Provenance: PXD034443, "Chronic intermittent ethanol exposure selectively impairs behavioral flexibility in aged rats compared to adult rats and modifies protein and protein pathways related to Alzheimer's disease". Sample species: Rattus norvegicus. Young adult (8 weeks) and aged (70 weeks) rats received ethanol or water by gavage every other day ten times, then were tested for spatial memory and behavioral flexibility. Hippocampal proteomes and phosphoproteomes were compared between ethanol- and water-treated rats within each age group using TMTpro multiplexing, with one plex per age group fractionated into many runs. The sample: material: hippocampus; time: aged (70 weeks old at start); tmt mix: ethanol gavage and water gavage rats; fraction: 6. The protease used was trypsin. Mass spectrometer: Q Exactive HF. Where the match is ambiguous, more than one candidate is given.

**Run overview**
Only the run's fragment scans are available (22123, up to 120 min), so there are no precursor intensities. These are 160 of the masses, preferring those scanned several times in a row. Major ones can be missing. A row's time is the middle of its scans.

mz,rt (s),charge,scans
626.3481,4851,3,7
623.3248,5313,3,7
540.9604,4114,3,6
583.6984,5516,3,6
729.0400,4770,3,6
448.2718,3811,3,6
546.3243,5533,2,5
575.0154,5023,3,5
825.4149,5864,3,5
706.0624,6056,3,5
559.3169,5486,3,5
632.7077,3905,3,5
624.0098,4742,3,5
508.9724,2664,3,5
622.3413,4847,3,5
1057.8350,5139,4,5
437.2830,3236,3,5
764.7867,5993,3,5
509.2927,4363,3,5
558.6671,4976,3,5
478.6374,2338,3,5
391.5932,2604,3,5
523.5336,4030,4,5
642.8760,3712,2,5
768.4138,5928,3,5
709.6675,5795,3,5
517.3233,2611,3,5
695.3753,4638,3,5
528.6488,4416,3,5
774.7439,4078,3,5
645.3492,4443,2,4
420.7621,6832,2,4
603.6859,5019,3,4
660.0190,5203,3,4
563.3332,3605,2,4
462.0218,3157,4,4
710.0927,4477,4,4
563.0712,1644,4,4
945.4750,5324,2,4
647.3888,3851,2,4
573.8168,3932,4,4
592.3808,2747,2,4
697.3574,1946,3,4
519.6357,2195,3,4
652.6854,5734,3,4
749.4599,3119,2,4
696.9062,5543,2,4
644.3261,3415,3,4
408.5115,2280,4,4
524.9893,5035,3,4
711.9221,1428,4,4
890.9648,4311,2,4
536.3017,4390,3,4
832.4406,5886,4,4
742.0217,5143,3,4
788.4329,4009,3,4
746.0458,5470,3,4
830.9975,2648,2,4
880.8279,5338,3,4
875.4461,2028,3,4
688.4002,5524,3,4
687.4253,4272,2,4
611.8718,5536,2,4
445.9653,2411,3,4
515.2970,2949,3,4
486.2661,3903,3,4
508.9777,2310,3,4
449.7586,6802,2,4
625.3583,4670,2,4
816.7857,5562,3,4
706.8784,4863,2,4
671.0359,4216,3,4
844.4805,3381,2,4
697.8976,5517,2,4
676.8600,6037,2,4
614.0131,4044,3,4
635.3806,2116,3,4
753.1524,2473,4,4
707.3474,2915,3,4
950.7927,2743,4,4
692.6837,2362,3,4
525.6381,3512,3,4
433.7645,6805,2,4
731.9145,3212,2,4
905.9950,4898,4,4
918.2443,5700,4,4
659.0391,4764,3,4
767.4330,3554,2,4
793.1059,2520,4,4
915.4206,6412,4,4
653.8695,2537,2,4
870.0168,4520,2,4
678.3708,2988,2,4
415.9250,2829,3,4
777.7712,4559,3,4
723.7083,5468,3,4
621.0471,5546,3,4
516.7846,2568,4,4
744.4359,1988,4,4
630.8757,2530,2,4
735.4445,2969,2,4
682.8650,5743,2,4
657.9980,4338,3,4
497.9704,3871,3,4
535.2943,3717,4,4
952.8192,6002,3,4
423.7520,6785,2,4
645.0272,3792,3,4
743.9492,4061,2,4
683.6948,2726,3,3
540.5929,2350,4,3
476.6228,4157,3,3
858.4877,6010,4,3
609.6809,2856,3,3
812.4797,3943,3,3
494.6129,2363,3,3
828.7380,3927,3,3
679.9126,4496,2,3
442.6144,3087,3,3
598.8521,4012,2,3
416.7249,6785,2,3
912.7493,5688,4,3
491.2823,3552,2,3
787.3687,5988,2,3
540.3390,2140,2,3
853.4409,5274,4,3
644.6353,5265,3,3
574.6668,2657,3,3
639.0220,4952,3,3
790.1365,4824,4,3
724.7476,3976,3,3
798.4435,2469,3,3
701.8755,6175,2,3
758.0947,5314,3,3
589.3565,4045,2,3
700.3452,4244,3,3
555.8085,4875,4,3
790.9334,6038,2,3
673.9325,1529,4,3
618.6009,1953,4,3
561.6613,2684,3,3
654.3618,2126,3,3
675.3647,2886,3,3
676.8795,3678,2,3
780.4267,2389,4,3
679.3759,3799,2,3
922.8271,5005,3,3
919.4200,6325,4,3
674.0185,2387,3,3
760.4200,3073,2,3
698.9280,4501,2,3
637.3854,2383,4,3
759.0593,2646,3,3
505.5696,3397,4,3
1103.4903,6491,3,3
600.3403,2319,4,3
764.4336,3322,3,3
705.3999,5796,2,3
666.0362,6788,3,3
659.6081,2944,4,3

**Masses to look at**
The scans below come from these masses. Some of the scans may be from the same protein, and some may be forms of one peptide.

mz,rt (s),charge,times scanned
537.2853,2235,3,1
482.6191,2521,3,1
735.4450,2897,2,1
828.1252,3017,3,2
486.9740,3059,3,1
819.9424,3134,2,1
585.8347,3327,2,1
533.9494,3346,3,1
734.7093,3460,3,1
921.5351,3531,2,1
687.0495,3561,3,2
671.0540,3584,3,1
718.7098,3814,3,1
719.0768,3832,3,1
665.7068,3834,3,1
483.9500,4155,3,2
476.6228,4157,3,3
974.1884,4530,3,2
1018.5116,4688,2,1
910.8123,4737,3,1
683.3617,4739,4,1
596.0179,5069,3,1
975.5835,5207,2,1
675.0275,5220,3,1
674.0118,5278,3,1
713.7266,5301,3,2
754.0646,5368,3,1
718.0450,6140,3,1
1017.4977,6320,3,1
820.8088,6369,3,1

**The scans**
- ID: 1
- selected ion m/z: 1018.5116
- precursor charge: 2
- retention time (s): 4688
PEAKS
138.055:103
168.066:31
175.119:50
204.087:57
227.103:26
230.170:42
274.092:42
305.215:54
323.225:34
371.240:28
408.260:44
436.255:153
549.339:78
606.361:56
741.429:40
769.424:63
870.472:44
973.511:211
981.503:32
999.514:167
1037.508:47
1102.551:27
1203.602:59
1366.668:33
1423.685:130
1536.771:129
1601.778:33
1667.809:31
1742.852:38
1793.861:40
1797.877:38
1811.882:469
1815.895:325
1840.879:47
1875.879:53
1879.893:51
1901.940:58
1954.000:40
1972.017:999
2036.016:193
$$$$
Fragment matches:
973.511	y8-CH4SO+
2036.016	precursor+
999.514	b6+
436.255	b1+
1423.685	y12-CH4SO+
1536.771	y13-CH4SO+
549.339	b2+
769.424	b4+
1203.602	y10-CH4SO+
606.361	b3+
305.215	cleaved tag
175.119	y1+
1037.508	y8+
408.260	a1+
870.472	b5+
741.429	a4+
1601.778	b11+
1366.668	y11-CH4SO+
981.503	b6-H2O+
371.240	y3-CH4SO+
1102.551	y9-CH4SO+
Candidate: (+304.21)-MLGYTEPQFTELM(+15.99)R
Confidence: 98%
From: a variant or close relative of Citrate synthase, mitochondrial (Cs, Q8VHF5)

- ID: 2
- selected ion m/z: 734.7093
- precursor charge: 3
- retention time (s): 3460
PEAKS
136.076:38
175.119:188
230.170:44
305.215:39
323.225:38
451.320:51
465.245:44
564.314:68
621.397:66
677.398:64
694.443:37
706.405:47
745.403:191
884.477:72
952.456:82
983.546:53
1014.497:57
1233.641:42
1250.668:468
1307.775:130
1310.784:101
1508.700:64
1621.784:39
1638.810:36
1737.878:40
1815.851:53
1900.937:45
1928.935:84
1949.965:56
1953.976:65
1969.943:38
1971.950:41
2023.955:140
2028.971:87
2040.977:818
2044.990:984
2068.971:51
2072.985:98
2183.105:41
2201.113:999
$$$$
Fragment matches:
1250.668	y10+
745.403	y6+
175.119	y1+
1928.935	b13+
952.456	b5+
884.477	y7-NH3+
564.314	b2+
677.398	b3+
1508.700	y12-NH3+
1014.497	b14++
1815.851	b12+
983.546	y8-NH3+
1900.937	a13+
465.245	b1+
1233.641	y10-NH3+
1737.878	y14+
305.215	cleaved tag
1621.784	y13-NH3+
136.076	Imm-Y
1638.810	y13+
Candidate: (+304.21)-C(+57.02)VIC(+57.02)DSYVRPC(+57.02)TLVR
Confidence: 99%
From: PHD finger-like domain-containing protein 5A (Phf5a, P83871)

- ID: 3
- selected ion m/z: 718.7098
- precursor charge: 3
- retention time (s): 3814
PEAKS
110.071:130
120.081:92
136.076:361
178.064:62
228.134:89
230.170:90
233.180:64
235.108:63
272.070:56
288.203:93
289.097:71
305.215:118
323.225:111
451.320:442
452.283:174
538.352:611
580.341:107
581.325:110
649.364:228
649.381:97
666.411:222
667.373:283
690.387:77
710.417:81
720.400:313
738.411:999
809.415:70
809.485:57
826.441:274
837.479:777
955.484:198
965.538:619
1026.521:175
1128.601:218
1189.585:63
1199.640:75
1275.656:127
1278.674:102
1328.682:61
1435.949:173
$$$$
Fragment matches:
738.411	b4+
837.479	b5+
965.538	b6+
538.352	y2+
451.320	y1+
136.076	Imm-Y
720.400	b4-H2O+
667.373	b3+
826.441	y4+
649.364	b3-H2O+
666.411	y3+
1128.601	b7+
955.484	y5+
1026.521	y6+
452.283	b1+
305.215	cleaved tag
580.341	b2+
649.381	y3-NH3+
120.081	Imm-F
228.134	int VQ
710.417	a4+
1199.640	b8+
289.097	int C(+57.02)Q
809.415	y4-NH3+
235.108	int YA
1189.585	y7+
1328.682	b9+
809.485	a5+
Candidate: (+304.21)-FQSAVQYAEC(+57.02)QSK(+304.21)
Confidence: 99%
From: Beta-mannosidase (Manba, Q4FZV0)

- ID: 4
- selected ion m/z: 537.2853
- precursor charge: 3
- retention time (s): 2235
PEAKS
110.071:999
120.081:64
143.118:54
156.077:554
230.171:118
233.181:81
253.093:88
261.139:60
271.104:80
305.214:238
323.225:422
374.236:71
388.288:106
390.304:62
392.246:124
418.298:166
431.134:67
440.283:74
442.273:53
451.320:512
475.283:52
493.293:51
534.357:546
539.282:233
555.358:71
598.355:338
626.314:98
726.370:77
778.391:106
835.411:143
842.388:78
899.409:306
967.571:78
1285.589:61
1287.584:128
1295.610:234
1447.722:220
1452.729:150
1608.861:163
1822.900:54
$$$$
Fragment matches:
534.357	y2-CH4SO+
451.320	y1+
598.355	y2+
899.409	b6+
305.214	cleaved tag
539.282	b2+
835.411	b6-CH4SO+
392.246	b1+
778.391	b5-CH4SO+
626.314	b3+
842.388	b5+
475.283	b2-CH4SO+
Candidate: (+304.21)-SM(+15.99)STDGLM(+15.99)K(+304.21)
Confidence: 99%
From: Citrate synthase, mitochondrial (Cs, Q8VHF5)

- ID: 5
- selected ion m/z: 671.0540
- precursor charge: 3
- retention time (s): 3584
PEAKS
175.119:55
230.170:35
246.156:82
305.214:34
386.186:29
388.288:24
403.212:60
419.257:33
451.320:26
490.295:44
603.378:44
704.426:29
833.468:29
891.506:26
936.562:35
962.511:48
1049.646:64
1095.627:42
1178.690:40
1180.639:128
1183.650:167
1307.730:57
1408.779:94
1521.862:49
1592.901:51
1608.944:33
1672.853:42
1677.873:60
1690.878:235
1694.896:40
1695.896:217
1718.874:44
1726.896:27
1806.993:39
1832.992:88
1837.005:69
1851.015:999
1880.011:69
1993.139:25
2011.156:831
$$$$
Fragment matches:
2011.156	precursor+
1408.779	y9+
1049.646	y6+
403.212	y3+
1307.730	y8+
175.119	y1+
1592.901	y11+
1521.862	y10+
962.511	b6+
490.295	b2+
603.378	b3+
1178.690	y7+
936.562	y5+
305.214	cleaved tag
419.257	b1+
1608.944	b9+
704.426	b4+
386.186	y3-NH3+
833.468	b5+
Candidate: (+304.21)-NALTEELTK(+304.21)PMR
Confidence: 99%
From: Dehydrogenase/reductase 7 (Dhrs7, D4A0T8)

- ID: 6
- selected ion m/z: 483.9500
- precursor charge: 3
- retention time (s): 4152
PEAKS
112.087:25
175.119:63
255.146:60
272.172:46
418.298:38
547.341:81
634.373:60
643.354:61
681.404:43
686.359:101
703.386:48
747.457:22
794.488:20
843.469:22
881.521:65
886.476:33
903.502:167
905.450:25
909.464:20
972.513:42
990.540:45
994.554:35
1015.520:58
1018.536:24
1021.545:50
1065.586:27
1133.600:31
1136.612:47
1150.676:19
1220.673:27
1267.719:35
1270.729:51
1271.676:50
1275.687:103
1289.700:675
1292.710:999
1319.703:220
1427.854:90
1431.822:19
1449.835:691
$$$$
Fragment matches: none
Candidate: unassigned

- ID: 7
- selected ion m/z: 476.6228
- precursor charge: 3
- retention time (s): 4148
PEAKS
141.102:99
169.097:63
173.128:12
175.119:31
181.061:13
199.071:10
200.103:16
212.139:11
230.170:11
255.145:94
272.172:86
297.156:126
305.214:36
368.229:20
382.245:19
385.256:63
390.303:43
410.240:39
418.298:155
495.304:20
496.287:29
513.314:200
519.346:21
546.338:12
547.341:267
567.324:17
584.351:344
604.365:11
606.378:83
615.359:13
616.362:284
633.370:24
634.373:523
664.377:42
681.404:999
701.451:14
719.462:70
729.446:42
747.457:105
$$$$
Fragment matches:
681.404	y6+
634.373	b3+
584.351	y5+
616.362	b3-H2O+
547.341	b2+
513.314	y4+
418.298	b1+
297.156	int PAQ
747.457	b4+
141.102	int PA-CO
255.145	y2-NH3+
272.172	y2+
606.378	a3+
719.462	a4+
169.097	int PA
385.256	y3+
390.303	a1+
729.446	b4-H2O+
664.377	y6-NH3+
410.240	int LPAQ
305.214	cleaved tag
175.119	y1+
496.287	y4-NH3+
519.346	a2+
495.304	y4-H2O+
368.229	y3-NH3+
567.324	y5-NH3+
200.103	int AQ
Candidate: (+304.21)-LESLPAQLPR
Confidence: 99%
From: Oligodendrocyte-myelin glycoprotein (Omg, F7EYB9)

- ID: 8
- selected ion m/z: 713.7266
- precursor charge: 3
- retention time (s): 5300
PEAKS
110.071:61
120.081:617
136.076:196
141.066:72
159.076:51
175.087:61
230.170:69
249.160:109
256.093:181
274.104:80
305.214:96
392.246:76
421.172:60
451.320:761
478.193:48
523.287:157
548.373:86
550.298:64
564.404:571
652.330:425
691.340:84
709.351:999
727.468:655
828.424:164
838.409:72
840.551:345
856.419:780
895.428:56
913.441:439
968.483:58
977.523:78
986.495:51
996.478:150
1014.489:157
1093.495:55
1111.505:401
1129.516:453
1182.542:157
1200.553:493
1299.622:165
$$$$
Fragment matches:
709.351	b4+
856.419	b5+
451.320	y1+
727.468	y3+
120.081	Imm-F
564.404	y2+
1200.553	b9+
1129.516	b8+
913.441	b6+
652.330	b3+
1111.505	b8-H2O+
840.551	y4+
136.076	Imm-Y
256.093	int GTD-H2O
1299.622	b10+
828.424	a5+
523.287	b2+
1182.542	b9-H2O+
1014.489	b7+
996.478	b7-H2O+
305.214	cleaved tag
691.340	b4-H2O+
274.104	int GTD
392.246	b1+
141.066	int GT-H2O
838.409	b5-H2O+
421.172	int FGTD
895.428	b6-H2O+
159.076	int GT
986.495	a7+
Candidate: (+304.21)-SMEGFGTDAVIYLK(+304.21)
Confidence: 99%
From: [Pyruvate dehydrogenase (acetyl-transferring)] kinase isozyme 2, mitochondrial (Pdk2, Q64536)

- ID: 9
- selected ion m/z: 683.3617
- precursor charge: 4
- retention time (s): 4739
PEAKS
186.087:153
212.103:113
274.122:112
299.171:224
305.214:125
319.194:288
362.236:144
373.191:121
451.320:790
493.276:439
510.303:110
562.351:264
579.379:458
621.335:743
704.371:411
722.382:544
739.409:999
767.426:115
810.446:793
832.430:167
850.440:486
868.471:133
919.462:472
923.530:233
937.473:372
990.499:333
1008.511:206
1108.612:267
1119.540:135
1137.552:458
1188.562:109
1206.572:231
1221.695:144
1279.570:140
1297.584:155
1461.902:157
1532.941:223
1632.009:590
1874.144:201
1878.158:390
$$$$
Fragment matches:
739.409	y3+
810.446	y4+
451.320	y1+
621.335	b3+
722.382	b4+
850.440	b5+
919.462	b6-H2O+
1137.552	b8+
579.379	y2+
493.276	b2+
704.371	b4-H2O+
937.473	b6+
990.499	b7-H2O+
1108.612	y7+
562.351	y2-NH3+
923.530	y5+
299.171	int IGQ
1008.511	b7+
832.430	b5-H2O+
1297.584	b9+
186.087	int GQ
362.236	b1+
1221.695	y8+
1279.570	b9-H2O+
1119.540	b8-H2O+
305.214	cleaved tag
373.191	int C(+57.02)LV
274.122	int C(+57.02)L
Candidate: (+304.21)-GMQTQSAEC(+57.02)LVIGQIAC(+57.02)QK(+304.21)
Confidence: 99%
From: Selenocysteine-specific elongation factor (Eefsec, A0A8I6AN39)

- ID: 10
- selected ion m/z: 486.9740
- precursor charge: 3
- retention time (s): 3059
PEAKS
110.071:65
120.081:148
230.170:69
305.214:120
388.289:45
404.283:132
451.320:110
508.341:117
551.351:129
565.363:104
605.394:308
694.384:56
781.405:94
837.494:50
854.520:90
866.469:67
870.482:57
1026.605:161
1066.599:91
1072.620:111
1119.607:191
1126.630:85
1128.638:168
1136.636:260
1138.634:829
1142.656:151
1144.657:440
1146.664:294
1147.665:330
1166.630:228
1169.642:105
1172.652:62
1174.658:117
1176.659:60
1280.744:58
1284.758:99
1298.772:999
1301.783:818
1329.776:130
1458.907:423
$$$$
Fragment matches:
1458.907	precursor+
605.394	y3+
120.081	Imm-F
404.283	b1+
551.351	b2+
305.214	cleaved tag
508.341	y2+
451.320	y1+
854.520	b4+
837.494	b4-NH3+
Candidate: (+304.21)-VFFRPGK(+304.21)
Confidence: 90%
From: Unconventional myosin-VI (Myo6, A0A8I6ACM8)

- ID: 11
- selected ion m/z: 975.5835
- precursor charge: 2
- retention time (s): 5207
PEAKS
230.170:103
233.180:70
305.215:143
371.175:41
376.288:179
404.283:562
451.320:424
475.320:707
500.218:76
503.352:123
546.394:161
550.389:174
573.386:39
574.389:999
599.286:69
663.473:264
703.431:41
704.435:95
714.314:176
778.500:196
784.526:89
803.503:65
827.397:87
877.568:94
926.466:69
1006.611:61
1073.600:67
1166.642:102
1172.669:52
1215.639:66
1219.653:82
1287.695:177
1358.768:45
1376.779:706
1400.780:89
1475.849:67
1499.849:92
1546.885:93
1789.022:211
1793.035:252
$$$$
Fragment matches:
574.389	b3+
475.320	b2+
1376.779	y9+
404.283	b1+
451.320	y1+
663.473	y3+
778.500	y4+
376.288	a1+
1287.695	b9+
714.314	int PLC(+57.02)EVD
550.389	y2+
546.394	a3+
305.215	cleaved tag
1166.642	y7+
877.568	y5+
1546.885	y11+
1499.849	b11+
784.526	b5+
1400.780	b10+
500.218	int PLC(+57.02)E
599.286	int PLC(+57.02)EV
1475.849	y10+
1073.600	b7+
1006.611	y6+
1172.669	b8+
1358.768	y9-H2O+
371.175	int PLC(+57.02)
Candidate: (+304.21)-VAVPLC(+57.02)EVDLVK(+304.21)
Confidence: 99%
From: Synaptotagmin-17 (Syt17, Q62807)

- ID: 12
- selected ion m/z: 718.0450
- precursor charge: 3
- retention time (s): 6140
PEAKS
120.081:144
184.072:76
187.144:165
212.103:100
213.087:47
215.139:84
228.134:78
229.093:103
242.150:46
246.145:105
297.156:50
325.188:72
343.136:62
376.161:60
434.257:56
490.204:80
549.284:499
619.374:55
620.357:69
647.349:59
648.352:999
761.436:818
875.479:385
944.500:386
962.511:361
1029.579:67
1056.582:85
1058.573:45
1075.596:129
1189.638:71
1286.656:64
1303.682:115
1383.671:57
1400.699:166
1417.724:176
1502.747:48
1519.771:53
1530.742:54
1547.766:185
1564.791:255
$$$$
Fragment matches:
648.352	b3+
761.436	b4+
549.284	b2+
944.500	b6-H2O+
875.479	b5+
962.511	b6+
1564.791	b11+
1547.766	b11-NH3+
1417.724	b10+
1400.699	b10-NH3+
187.144	int TL-CO
120.081	Imm-F
1075.596	b7+
1303.682	b9+
246.145	y2+
229.093	int NN
215.139	int TL
490.204	int NNNF
228.134	y2-H2O+
1189.638	b8+
620.357	a3+
1286.656	b9-NH3+
343.136	int NNN
376.161	int NNF
434.257	b1+
242.150	int LQ
1058.573	b7-NH3+
Candidate: (+304.21)-EDVLNSLNNNFLQTLN
Confidence: 99%
From: Cullin-3 (Cul3, B5DF89)

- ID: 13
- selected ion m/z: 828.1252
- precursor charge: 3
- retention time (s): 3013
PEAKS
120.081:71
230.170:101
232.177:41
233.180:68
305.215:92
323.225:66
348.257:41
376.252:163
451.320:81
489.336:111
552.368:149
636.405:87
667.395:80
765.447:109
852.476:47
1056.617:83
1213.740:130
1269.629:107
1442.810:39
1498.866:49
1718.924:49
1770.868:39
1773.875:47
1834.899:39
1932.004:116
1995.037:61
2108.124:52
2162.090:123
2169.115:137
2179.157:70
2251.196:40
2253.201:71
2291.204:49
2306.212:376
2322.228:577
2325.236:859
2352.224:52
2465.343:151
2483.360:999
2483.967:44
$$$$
Fragment matches:
376.252	b1+
552.368	y2+
1213.740	y5+
489.336	b2+
765.447	b4+
1269.629	b9+
305.215	cleaved tag
636.405	b3+
451.320	y1+
667.395	y3+
120.081	Imm-F
852.476	b5+
348.257	a1+
1442.810	y7+
Candidate: (+304.21)-ALFESSTNN(+0.98)NK(+304.21)DTK(+304.21)
Confidence: 80%
Other possibilities: (+304.21)-ALFESSTN(+0.98)NNK(+304.21)DTK(+304.21) 15%
From: Unconventional myosin-VI (Myo6, A0A8I6ACM8)

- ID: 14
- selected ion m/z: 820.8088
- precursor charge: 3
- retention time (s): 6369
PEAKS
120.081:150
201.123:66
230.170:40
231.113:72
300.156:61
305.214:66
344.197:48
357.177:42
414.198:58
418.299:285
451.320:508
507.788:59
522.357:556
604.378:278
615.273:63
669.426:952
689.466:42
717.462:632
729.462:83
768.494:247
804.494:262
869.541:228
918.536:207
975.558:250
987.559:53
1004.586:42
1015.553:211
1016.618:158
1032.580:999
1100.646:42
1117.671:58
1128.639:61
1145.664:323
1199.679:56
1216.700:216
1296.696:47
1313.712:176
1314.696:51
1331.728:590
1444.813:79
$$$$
Fragment matches:
1032.580	b7+
669.426	y3+
717.462	b3+
1331.728	b10+
522.357	y2+
451.320	y1+
1145.664	b8+
418.299	b1+
604.378	b2+
804.494	b4+
975.558	b6+
768.494	y4+
869.541	y5+
1216.700	b9+
1015.553	b7-NH3+
918.536	b5+
1313.712	b10-H2O+
1016.618	y6+
120.081	Imm-F
1444.813	b11+
201.123	int IS
305.214	cleaved tag
300.156	int LAD
1128.639	b8-NH3+
1117.671	a8+
1199.679	b9-NH3+
1314.696	b10-NH3+
689.466	a3+
1004.586	a7+
357.177	int GLAD
Candidate: (+304.21)-IWISNGGLADIFTVFAK(+304.21)
Confidence: 99%
From: Very long-chain specific acyl-CoA dehydrogenase, mitochondrial (Acadvl, P45953)

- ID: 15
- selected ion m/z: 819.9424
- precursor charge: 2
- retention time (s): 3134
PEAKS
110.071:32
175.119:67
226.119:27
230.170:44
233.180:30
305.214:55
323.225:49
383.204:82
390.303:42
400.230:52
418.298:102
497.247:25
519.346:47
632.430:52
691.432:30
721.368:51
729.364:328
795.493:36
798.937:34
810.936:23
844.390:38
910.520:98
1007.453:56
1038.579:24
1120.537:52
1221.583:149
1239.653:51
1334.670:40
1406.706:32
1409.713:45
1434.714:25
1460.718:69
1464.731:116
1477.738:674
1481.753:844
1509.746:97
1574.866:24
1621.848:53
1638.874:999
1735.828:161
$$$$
Fragment matches:
1638.874	precursor+
729.364	y6+
1221.583	y10+
418.298	b1+
910.520	b5+
383.204	y3-NH3+
175.119	y1+
1007.453	y8+
305.214	cleaved tag
632.430	b3+
1120.537	y9+
400.230	y3+
1239.653	b8+
519.346	b2+
390.303	a1+
844.390	y7+
795.493	b4+
497.247	y4-NH3+
1038.579	b6+
810.936	precursor-H2O++
Candidate: (+304.21)-LTLYDQSNPQR
Confidence: 99%
From: Endothelin receptor type B (Ednrb, P21451)

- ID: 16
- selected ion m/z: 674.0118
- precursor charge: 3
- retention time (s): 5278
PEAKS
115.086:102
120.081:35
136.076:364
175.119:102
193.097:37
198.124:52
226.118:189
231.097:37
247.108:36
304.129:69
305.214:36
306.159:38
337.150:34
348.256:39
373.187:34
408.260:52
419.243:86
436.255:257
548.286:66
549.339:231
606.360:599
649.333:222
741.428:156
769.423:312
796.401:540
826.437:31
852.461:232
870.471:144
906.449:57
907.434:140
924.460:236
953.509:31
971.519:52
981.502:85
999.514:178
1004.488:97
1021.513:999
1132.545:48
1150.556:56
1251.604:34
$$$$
Compared with scan 1, this peptide measures about 16.00 Da lighter. Shared peaks include that scan's b1+, b2+, b3+, b4+, b5+, b6+ and y1+. Moved by the same mass: scan 1's y8+ to 1021.513.
Fragment matches:
1021.513	y8+
606.360	b3+
796.401	y6+
136.076	Imm-Y
769.423	b4+
436.255	b1+
924.460	y7+
852.461	b5-H2O+
549.339	b2+
649.333	y5+
226.118	int PQ
999.514	b6+
741.428	a4+
870.471	b5+
907.434	y7-NH3+
175.119	y1+
1004.488	y8-NH3+
419.243	y3+
981.502	b6-H2O+
548.286	y4+
906.449	y7-H2O+
1150.556	y9+
971.519	a6+
198.124	int PQ-CO
408.260	a1+
1132.545	y9-H2O+
306.159	y2+
231.097	int TE
305.214	cleaved tag
120.081	Imm-F
373.187	int PQF
1251.604	y10+
Candidate: (+304.21)-MLGYTEPQFTELMR
Confidence: 99%
From: a variant or close relative of Citrate synthase, mitochondrial (Cs, Q8VHF5)

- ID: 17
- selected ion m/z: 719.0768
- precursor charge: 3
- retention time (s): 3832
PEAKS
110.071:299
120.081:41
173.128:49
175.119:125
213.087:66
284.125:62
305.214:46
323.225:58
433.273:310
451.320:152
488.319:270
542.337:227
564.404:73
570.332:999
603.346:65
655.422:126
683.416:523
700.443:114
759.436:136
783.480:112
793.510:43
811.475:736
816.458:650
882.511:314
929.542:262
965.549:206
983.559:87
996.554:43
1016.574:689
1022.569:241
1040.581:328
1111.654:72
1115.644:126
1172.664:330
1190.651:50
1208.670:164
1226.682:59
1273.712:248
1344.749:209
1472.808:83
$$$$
Fragment matches:
570.332	b2+
811.475	b4+
1016.574	y10+
816.458	y8+
683.416	b3+
1172.664	y12+
1040.581	b7+
882.511	b5+
433.273	b1+
110.071	Imm-H
488.319	y4+
929.542	y9+
1273.712	y13+
1022.569	b7-H2O+
542.337	a2+
1344.749	y14+
965.549	b6-H2O+
1208.670	b9-H2O+
759.436	y7+
655.422	a3+
1115.644	y11+
175.119	y1+
783.480	a4+
983.559	b6+
1472.808	y15+
603.346	y5+
1226.682	b9+
305.214	cleaved tag
Candidate: (+304.21)-QHLQATGVSLGGVDLTVR
Confidence: 99%
From: Cullin-3 (Cul3, B5DF89)

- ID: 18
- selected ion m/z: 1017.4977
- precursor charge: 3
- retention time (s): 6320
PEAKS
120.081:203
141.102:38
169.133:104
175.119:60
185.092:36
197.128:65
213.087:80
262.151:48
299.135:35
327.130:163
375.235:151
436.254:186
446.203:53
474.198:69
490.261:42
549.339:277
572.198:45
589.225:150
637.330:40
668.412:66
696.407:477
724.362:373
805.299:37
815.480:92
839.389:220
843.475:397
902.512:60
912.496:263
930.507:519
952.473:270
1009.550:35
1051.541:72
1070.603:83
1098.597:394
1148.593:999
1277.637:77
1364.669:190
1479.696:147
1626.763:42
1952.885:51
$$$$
Fragment matches:
1148.593	y10+
930.507	b5+
696.407	b3+
843.475	b4+
1098.597	b7+
724.362	y6+
549.339	b2+
952.473	y8+
912.496	b5-H2O+
839.389	y7+
120.081	Imm-F
1364.669	y12+
436.254	b1+
327.130	int PDN
375.235	y3+
589.225	int PDNFD
1479.696	y13+
169.133	int PV-CO
815.480	a4+
1070.603	a7+
213.087	int PD
1277.637	y11+
1051.541	y9+
474.198	int PDNF
668.412	a3+
197.128	int PV
902.512	a5+
175.119	y1+
1952.885	y17+
262.151	y2+
490.261	y4+
1626.763	y14+
637.330	y5+
185.092	int SP
1009.550	b6-H2O+
Candidate: (+304.21)-MLFFSPAPDNFDSEPVLDSFDLSR
Confidence: 99%
From: Selenocysteine-specific elongation factor (Eefsec, A0A8I6AN39)

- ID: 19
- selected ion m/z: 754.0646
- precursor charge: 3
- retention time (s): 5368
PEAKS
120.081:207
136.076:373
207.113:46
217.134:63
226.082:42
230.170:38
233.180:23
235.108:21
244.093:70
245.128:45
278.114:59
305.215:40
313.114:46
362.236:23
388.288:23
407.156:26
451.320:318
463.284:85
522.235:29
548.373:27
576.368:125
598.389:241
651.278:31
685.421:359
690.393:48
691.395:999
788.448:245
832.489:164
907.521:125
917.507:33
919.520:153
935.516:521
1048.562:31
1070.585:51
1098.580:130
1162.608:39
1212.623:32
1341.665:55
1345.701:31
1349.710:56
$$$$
Fragment matches:
691.395	b4+
935.516	b6+
136.076	Imm-Y
685.421	y3+
451.320	y1+
788.448	b5+
598.389	y2+
120.081	Imm-F
832.489	y4+
919.520	y5+
1098.580	b7+
576.368	b3+
907.521	a6+
463.284	b2+
244.093	int NE
217.134	int PF-CO
278.114	int YN
1341.665	b9+
1070.585	a7+
207.113	int SF-CO
245.128	int PF
226.082	int NE-H2O
305.215	cleaved tag
1162.608	y7+
917.507	b6-H2O+
1212.623	b8+
651.278	int PFYNE
1048.562	y6+
522.235	int PFYN
548.373	a3+
407.156	int YNE
362.236	b1+
235.108	int SF
Candidate: (+304.21)-GTIDPFYNESFSFK(+304.21)
Confidence: 99%
From: Synaptotagmin-17 (Syt17, Q62807)

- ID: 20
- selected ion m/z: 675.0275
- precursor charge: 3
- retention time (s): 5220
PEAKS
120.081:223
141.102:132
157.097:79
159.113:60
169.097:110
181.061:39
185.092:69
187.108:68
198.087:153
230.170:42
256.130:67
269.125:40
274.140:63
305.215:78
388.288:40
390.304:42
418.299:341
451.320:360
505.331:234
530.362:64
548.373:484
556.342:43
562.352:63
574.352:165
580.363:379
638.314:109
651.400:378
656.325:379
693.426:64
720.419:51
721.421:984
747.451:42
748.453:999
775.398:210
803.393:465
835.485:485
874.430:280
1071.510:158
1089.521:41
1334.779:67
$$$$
Fragment matches:
748.453	y4+
835.485	y5+
803.393	b4+
580.363	y2+
656.325	b3+
651.400	y3+
451.320	y1+
418.299	b1+
874.430	b5+
505.331	b2+
120.081	Imm-F
775.398	a4+
1071.510	b7-H2O+
141.102	int PA-CO
169.097	int PA
638.314	b3-H2O+
157.097	int SP-CO
305.215	cleaved tag
185.092	int SP
187.108	int SV
256.130	int SPA
274.140	int SVS
562.352	y2-H2O+
159.113	int SV-CO
390.304	a1+
1089.521	b7+
Candidate: (+304.21)-LSC(+47.98)FAQSVSPAEK(+304.21)
Confidence: 90%
From: Fascin (Fscn1, P85845)

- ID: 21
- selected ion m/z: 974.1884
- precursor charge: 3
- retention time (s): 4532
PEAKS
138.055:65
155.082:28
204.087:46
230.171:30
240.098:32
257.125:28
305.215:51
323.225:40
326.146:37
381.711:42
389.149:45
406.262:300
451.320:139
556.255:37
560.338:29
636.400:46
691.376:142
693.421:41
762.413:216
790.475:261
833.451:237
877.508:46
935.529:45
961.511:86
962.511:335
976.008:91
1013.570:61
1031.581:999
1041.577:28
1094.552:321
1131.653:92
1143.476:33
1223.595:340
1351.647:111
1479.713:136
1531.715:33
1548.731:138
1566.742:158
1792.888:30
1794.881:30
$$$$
Fragment matches:
1031.581	y8+
406.262	b1+
790.475	y5+
833.451	b6+
762.413	b5+
691.376	b4+
451.320	y1+
961.511	b7+
1013.570	y8-H2O+
305.215	cleaved tag
636.400	y3+
877.508	y6+
389.149	int QME
693.421	y4+
556.255	int PGMAAQ
560.338	b3+
257.125	int QQ
155.082	int PG
Candidate: (+304.21)-TPGMAAQMEQQSLLVPGSPGGQK(+304.21)
Confidence: 99%
From: Centrosomal protein 170B (Cep170b, D4A1G8)

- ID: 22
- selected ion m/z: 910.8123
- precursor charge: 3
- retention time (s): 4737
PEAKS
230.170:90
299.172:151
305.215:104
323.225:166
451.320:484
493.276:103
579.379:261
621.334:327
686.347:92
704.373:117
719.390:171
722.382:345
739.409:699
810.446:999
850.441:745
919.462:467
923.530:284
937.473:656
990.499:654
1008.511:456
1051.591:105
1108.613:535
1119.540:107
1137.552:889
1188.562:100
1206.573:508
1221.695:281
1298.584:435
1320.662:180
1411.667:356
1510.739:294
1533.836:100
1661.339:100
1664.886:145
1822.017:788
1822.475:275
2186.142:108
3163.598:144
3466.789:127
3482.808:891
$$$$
The same neutral mass as scan 9, in a different charge state and at about the same time. Recurring here: scan 9's b8+, y1+, y2+, y3+, y4+, y5+, y7+ and y8+.
Fragment matches:
810.446	y4+
1137.552	b8+
850.441	b5+
739.409	y3+
937.473	b6+
990.499	b7-H2O+
1108.613	y7+
451.320	y1+
919.462	b6-H2O+
1008.511	b7+
722.382	b4+
621.334	b3+
923.530	y5+
1221.695	y8+
579.379	y2+
299.172	int IGQ
704.373	b4-H2O+
1119.540	b8-H2O+
1051.591	y6+
305.215	cleaved tag
493.276	b2+
Candidate: (+304.21)-GMQTQSAEC(+57.02)LVIGQIAC(+57.02)QK(+304.21)
Confidence: 99%
From: Selenocysteine-specific elongation factor (Eefsec, A0A8I6AN39)

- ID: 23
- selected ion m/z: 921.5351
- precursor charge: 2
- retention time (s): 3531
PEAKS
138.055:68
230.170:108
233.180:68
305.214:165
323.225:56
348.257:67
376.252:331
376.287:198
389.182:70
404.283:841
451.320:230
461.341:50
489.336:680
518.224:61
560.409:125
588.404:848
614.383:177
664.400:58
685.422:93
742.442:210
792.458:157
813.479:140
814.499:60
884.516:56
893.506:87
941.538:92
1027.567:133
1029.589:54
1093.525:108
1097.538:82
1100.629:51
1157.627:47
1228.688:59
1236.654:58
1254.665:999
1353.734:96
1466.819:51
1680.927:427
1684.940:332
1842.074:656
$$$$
Fragment matches:
1254.665	y10+
588.404	b3+
489.336	b2+
1842.074	precursor+
376.252	b1+
451.320	y1+
742.442	y4+
614.383	y2+
305.214	cleaved tag
813.479	y5+
560.409	a3+
1353.734	y11+
685.422	y3+
941.538	y7+
348.257	a1+
814.499	b5+
1228.688	b11+
1236.654	y10-H2O+
884.516	y6+
1029.589	b8+
1100.629	b9+
1466.819	y12+
461.341	a2+
Candidate: (+304.21)-ALVPESGAAGAYK(+304.21)
Confidence: 99%
From: DNA repair protein XRCC4 (Xrcc4, A0A8I5Y5Z6)

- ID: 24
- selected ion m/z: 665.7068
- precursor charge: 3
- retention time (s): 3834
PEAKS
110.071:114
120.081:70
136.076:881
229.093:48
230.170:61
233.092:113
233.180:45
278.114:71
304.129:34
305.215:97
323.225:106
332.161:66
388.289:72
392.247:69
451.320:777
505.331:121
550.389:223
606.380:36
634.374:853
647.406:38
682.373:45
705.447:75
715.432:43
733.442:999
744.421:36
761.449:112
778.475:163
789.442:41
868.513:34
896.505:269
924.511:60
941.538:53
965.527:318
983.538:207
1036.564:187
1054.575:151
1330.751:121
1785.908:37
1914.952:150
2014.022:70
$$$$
Fragment matches:
733.442	b4+
136.076	Imm-Y
634.374	b3+
451.320	y1+
965.527	b6-H2O+
896.505	b5+
550.389	y2+
983.538	b6+
1036.564	b7-H2O+
778.475	y4+
1054.575	b7+
505.331	b2+
761.449	y4-NH3+
305.215	cleaved tag
705.447	a4+
278.114	int YN
392.247	b1+
924.511	y5-NH3+
941.538	y5+
229.093	int NN
715.432	b4-H2O+
647.406	y3-NH3+
606.380	a3+
868.513	a5+
Candidate: (+304.21)-SIEVYSAYNNVK(+304.21)
Confidence: 99%
From: ATPase WRNIP1 (Wrnip1, Q8CG07)

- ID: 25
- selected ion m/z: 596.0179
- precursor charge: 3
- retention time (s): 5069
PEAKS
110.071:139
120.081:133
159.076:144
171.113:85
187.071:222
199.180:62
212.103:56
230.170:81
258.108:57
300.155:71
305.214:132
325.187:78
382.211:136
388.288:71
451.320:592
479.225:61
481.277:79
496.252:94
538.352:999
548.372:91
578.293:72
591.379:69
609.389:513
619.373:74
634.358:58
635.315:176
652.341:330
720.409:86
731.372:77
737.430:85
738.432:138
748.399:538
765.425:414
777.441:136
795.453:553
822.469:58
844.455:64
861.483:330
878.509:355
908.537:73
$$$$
Fragment matches:
538.352	y2+
451.320	y1+
795.453	y5+
748.399	b8-NH3+
609.389	y3+
765.425	b8+
878.509	b9+
861.483	b9-NH3+
652.341	b7+
187.071	int GE
635.315	b7-NH3+
159.076	int AS
738.432	y4+
777.441	y5-H2O+
382.211	b4+
305.214	cleaved tag
496.252	b5+
737.430	a8+
171.113	int LG
481.277	int PLGNV
325.187	b3+
908.537	y6+
578.293	b6-NH3+
300.155	int IGE
591.379	y3-H2O+
479.225	b5-NH3+
258.108	int GEA
212.103	b2+
Candidate: NPLGNVGLLIGEASK(+304.21)
Confidence: 99%
From: Very long-chain specific acyl-CoA dehydrogenase, mitochondrial (Acadvl, P45953)

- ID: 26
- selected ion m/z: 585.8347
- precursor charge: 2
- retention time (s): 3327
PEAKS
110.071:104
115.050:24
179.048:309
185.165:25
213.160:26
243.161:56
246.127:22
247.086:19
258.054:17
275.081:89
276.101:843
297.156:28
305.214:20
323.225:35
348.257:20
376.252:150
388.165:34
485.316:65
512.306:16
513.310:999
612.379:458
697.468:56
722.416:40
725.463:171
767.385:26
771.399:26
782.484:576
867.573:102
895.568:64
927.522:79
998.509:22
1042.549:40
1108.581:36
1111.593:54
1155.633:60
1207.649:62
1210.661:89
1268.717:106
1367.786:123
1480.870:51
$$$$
Fragment matches:
513.310	b2+
276.101	y2+
782.484	b5+
612.379	b3+
179.048	y1+
725.463	b4+
376.252	b1+
110.071	Imm-H
867.573	a6+
485.316	a2+
895.568	b6+
697.468	a4+
213.160	int VI
185.165	int VI-CO
348.257	a1+
305.214	cleaved tag
Candidate: (+304.21)-AHVIGIPC(+57.02)
Confidence: 99%
From: Oligodendrocyte-myelin glycoprotein (Omg, F7EYB9)

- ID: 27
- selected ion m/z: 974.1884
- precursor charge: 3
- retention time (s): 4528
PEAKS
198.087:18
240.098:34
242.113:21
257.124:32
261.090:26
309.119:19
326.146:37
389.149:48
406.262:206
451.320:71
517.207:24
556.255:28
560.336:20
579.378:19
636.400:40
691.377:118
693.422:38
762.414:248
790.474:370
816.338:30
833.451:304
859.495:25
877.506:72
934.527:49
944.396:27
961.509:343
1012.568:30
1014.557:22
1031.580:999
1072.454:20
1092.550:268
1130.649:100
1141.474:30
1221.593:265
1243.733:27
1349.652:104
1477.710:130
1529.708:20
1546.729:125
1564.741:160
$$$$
The same precursor as scan 21 and at about the same time. Recurring here: scan 21's b6+, b7+, y1+, y3+, y4+, y5+, y6+ and y8+.
Fragment matches:
1031.580	y8+
790.474	y5+
961.509	b7+
833.451	b6+
1092.550	b8+
1221.593	b9+
762.414	b5+
406.262	b1+
1564.741	b12+
1477.710	b11+
1546.729	b12-H2O+
691.377	b4+
1349.652	b10+
1130.649	y9+
877.506	y6+
451.320	y1+
934.527	y7+
389.149	int QME
636.400	y3+
693.422	y4+
257.124	int QQ
556.255	int PGMAAQ
1243.733	y10+
261.090	int ME
859.495	y6-H2O+
517.207	int QMEQ
1014.557	y8-NH3+
242.113	int PGS
560.336	b3+
579.378	y2+
Candidate: (+304.21)-TPGMAAQMEQQSLLVPGSPGGQK(+304.21)
Confidence: 99%
From: Centrosomal protein 170B (Cep170b, D4A1G8)

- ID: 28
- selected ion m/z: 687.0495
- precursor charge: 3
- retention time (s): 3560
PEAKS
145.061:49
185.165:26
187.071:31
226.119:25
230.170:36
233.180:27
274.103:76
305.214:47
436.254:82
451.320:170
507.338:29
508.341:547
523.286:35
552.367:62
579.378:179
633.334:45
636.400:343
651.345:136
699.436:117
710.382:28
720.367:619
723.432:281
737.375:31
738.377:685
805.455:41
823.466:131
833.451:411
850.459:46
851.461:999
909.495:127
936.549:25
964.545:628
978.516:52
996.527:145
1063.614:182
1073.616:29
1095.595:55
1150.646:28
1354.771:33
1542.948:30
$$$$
Fragment matches:
851.461	b5+
738.377	b4+
964.545	b6+
720.367	b4-H2O+
508.341	y2+
833.451	b5-H2O+
636.400	y4+
723.432	y5+
1063.614	b7+
579.378	y3+
451.320	y1+
996.527	y8+
651.345	b3+
823.466	a5+
909.495	y7+
436.254	b1+
274.103	int SGE
1095.595	y9+
978.516	y8-H2O+
145.061	int SG
305.214	cleaved tag
633.334	b3-H2O+
523.286	b2+
187.071	int GE
710.382	a4+
1150.646	b8+
936.549	a6+
Candidate: (+304.21)-MSQSIIVSGESGAGK(+304.21)
Confidence: 99%
From: Unconventional myosin-VI (Myo6, A0A8I6ACM8)

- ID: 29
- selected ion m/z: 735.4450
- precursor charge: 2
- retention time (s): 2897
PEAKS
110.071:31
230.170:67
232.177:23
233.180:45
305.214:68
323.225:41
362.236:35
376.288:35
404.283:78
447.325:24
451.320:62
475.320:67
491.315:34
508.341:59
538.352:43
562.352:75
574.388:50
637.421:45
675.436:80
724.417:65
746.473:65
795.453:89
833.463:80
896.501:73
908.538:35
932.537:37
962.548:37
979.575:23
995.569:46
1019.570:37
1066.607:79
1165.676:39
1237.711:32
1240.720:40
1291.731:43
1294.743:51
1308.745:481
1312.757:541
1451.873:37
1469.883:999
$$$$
Fragment matches:
1469.883	precursor+
795.453	y5+
675.436	b4+
1066.607	y8+
404.283	b1+
562.352	b3+
305.214	cleaved tag
724.417	y4+
746.473	b5+
451.320	y1+
508.341	y2+
962.548	b7+
1019.570	b8+
376.288	a1+
908.538	y6+
491.315	b2+
979.575	y7+
Candidate: (+304.21)-VSAIASEGK(+304.21)
Confidence: 99%
From: Negative elongation factor complex member B (Nelfb, D4ACV0)

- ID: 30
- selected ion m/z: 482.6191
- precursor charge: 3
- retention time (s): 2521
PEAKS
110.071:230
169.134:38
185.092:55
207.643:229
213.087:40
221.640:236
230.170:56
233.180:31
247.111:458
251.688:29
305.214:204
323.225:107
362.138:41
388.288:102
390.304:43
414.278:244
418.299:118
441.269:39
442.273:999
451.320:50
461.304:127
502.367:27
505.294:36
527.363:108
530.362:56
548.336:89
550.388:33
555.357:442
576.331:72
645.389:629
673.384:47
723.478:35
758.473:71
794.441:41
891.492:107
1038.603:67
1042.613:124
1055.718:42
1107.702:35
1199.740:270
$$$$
Fragment matches:
442.273	b1+
645.389	int PK(+304.21)D
247.111	y2+
555.357	b2+
1199.740	b5+
414.278	a1+
221.640	b1++
110.071	Imm-H
305.214	cleaved tag
527.363	a2+
891.492	y5+
548.336	int K(+304.21)D
758.473	int LPK(+304.21)D
530.362	int PK(+304.21)
185.092	int DP-CO
362.138	y3+
794.441	y4+
213.087	int DP
502.367	int PK(+304.21)-CO
Candidate: (+304.21)-HLPK(+304.21)DPM
Confidence: 98%
From: Citrate synthase, mitochondrial (Cs, Q8VHF5)

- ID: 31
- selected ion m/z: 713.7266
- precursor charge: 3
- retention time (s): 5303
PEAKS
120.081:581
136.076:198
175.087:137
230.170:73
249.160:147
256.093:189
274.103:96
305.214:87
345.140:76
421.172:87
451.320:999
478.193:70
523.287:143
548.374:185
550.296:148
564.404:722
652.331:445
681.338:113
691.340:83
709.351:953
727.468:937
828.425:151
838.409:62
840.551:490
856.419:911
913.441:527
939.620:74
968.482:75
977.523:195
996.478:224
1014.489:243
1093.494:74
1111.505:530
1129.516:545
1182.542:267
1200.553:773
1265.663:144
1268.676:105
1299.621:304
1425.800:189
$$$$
Same precursor as scan 8 and at about the same time. The peaks in common include scan 8's b7+, b8+, b9+, b10+, y1+, y2+, y3+ and y4+.
Fragment matches:
451.320	y1+
709.351	b4+
727.468	y3+
856.419	b5+
1200.553	b9+
564.404	y2+
120.081	Imm-F
1129.516	b8+
1111.505	b8-H2O+
913.441	b6+
840.551	y4+
652.331	b3+
1299.621	b10+
1182.542	b9-H2O+
1014.489	b7+
996.478	b7-H2O+
136.076	Imm-Y
256.093	int GTD-H2O
828.425	a5+
523.287	b2+
274.103	int GTD
305.214	cleaved tag
421.172	int FGTD
691.340	b4-H2O+
345.140	int GTDA
939.620	y5+
838.409	b5-H2O+
Candidate: (+304.21)-SMEGFGTDAVIYLK(+304.21)
Confidence: 99%
From: [Pyruvate dehydrogenase (acetyl-transferring)] kinase isozyme 2, mitochondrial (Pdk2, Q64536)

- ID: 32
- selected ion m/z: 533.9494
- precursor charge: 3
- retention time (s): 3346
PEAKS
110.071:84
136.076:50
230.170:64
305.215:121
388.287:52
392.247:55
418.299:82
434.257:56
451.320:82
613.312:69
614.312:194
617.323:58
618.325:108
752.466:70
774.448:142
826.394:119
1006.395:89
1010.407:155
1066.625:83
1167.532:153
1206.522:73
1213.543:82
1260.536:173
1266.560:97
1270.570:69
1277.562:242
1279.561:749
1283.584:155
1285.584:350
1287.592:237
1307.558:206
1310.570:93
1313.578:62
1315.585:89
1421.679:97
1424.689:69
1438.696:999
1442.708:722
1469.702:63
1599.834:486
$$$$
Fragment matches:
1599.834	precursor+
305.215	cleaved tag
451.320	y1+
752.466	y4+
392.247	b1+
Candidate: (+304.21)-SMSTDGLMK(+304.21) with a sodium ion in place of a proton (+21.982 Da); the site is not settled
Confidence: 40%
From: Citrate synthase, mitochondrial (Cs, Q8VHF5), if the peptide is right

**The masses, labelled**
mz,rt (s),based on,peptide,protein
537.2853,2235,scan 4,(+304.21)-SM(+15.99)STDGLM(+15.99)K(+304.21),Cs
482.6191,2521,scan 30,(+304.21)-HLPK(+304.21)DPM,Cs
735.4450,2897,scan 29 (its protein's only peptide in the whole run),(+304.21)-VSAIASEGK(+304.21),Nelfb (rests on one peptide)
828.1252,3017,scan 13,(+304.21)-ALFESSTNN(+0.98)NK(+304.21)DTK(+304.21) (site uncertain),Myo6
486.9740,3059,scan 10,(+304.21)-VFFRPGK(+304.21),Myo6
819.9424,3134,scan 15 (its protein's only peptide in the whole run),(+304.21)-LTLYDQSNPQR,Ednrb (rests on one peptide)
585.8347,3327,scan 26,(+304.21)-AHVIGIPC(+57.02),Omg
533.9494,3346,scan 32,"(+304.21)-SMSTDGLMK(+304.21), carrying a sodium ion in place of a proton (+21.982 Da) at an undetermined site (only a guess)","Cs, if the peptide is right"
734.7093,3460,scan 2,(+304.21)-C(+57.02)VIC(+57.02)DSYVRPC(+57.02)TLVR,Phf5a
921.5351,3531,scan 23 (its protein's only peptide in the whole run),(+304.21)-ALVPESGAAGAYK(+304.21),Xrcc4 (rests on one peptide)
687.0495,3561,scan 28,(+304.21)-MSQSIIVSGESGAGK(+304.21),Myo6
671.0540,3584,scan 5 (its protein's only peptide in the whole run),(+304.21)-NALTEELTK(+304.21)PMR,Dhrs7 (rests on one peptide)
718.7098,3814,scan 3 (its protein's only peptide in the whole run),(+304.21)-FQSAVQYAEC(+57.02)QSK(+304.21),Manba (rests on one peptide)
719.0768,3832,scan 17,(+304.21)-QHLQATGVSLGGVDLTVR,Cul3
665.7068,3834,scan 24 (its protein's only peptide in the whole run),(+304.21)-SIEVYSAYNNVK(+304.21),Wrnip1 (rests on one peptide)
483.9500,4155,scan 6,unlabelled,-
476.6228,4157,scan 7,(+304.21)-LESLPAQLPR,Omg
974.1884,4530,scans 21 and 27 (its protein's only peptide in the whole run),(+304.21)-TPGMAAQMEQQSLLVPGSPGGQK(+304.21),Cep170b (rests on one peptide)
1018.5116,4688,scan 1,(+304.21)-MLGYTEPQFTELM(+15.99)R,a variant or close relative of Cs
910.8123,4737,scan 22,(+304.21)-GMQTQSAEC(+57.02)LVIGQIAC(+57.02)QK(+304.21),Eefsec
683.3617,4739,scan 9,(+304.21)-GMQTQSAEC(+57.02)LVIGQIAC(+57.02)QK(+304.21),Eefsec
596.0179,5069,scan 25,NPLGNVGLLIGEASK(+304.21),Acadvl
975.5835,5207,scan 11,(+304.21)-VAVPLC(+57.02)EVDLVK(+304.21),Syt17
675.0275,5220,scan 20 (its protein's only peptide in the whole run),(+304.21)-LSC(+47.98)FAQSVSPAEK(+304.21),Fscn1 (rests on one peptide)
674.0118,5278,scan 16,(+304.21)-MLGYTEPQFTELMR,a variant or close relative of Cs
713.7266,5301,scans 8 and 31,(+304.21)-SMEGFGTDAVIYLK(+304.21),Pdk2
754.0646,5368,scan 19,(+304.21)-GTIDPFYNESFSFK(+304.21),Syt17
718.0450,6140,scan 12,(+304.21)-EDVLNSLNNNFLQTLN,Cul3
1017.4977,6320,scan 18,(+304.21)-MLFFSPAPDNFDSEPVLDSFDLSR,Eefsec
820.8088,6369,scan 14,(+304.21)-IWISNGGLADIFTVFAK(+304.21),Acadvl

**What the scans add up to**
- Scans 1, 4, 16 and 30: 3 peptides of Citrate synthase, mitochondrial (Cs, Q8VHF5) or of its close relatives. Scan 32 may belong here too.
- Scans 7 and 26: 2 peptides of Oligodendrocyte-myelin glycoprotein (Omg, F7EYB9). These scans cover residues 93-102 and 250-257 of its 443 residues.
- Scans 9, 18 and 22: 2 peptides of Selenocysteine-specific elongation factor (Eefsec, A0A8I6AN39). These scans cover residues 108-126 and 334-357 of its 586 residues.
- Scans 10, 13 and 28: 3 peptides of Unconventional myosin-VI (Myo6, A0A8I6ACM8). These scans cover residues 143-157, 619-632 and 756-762 of its 1294 residues.
- Scans 11 and 19: 2 peptides of Synaptotagmin-17 (Syt17, Q62807). These scans cover residues 293-304 and 382-395 of its 474 residues.
- Scans 12 and 17: 2 peptides of Cullin-3 (Cul3, B5DF89). These scans cover residues 91-106 and 489-506 of its 768 residues.
- Scans 14 and 25: 2 peptides of Very long-chain specific acyl-CoA dehydrogenase, mitochondrial (Acadvl, P45953). These scans cover residues 248-264 and 493-507 of its 655 residues.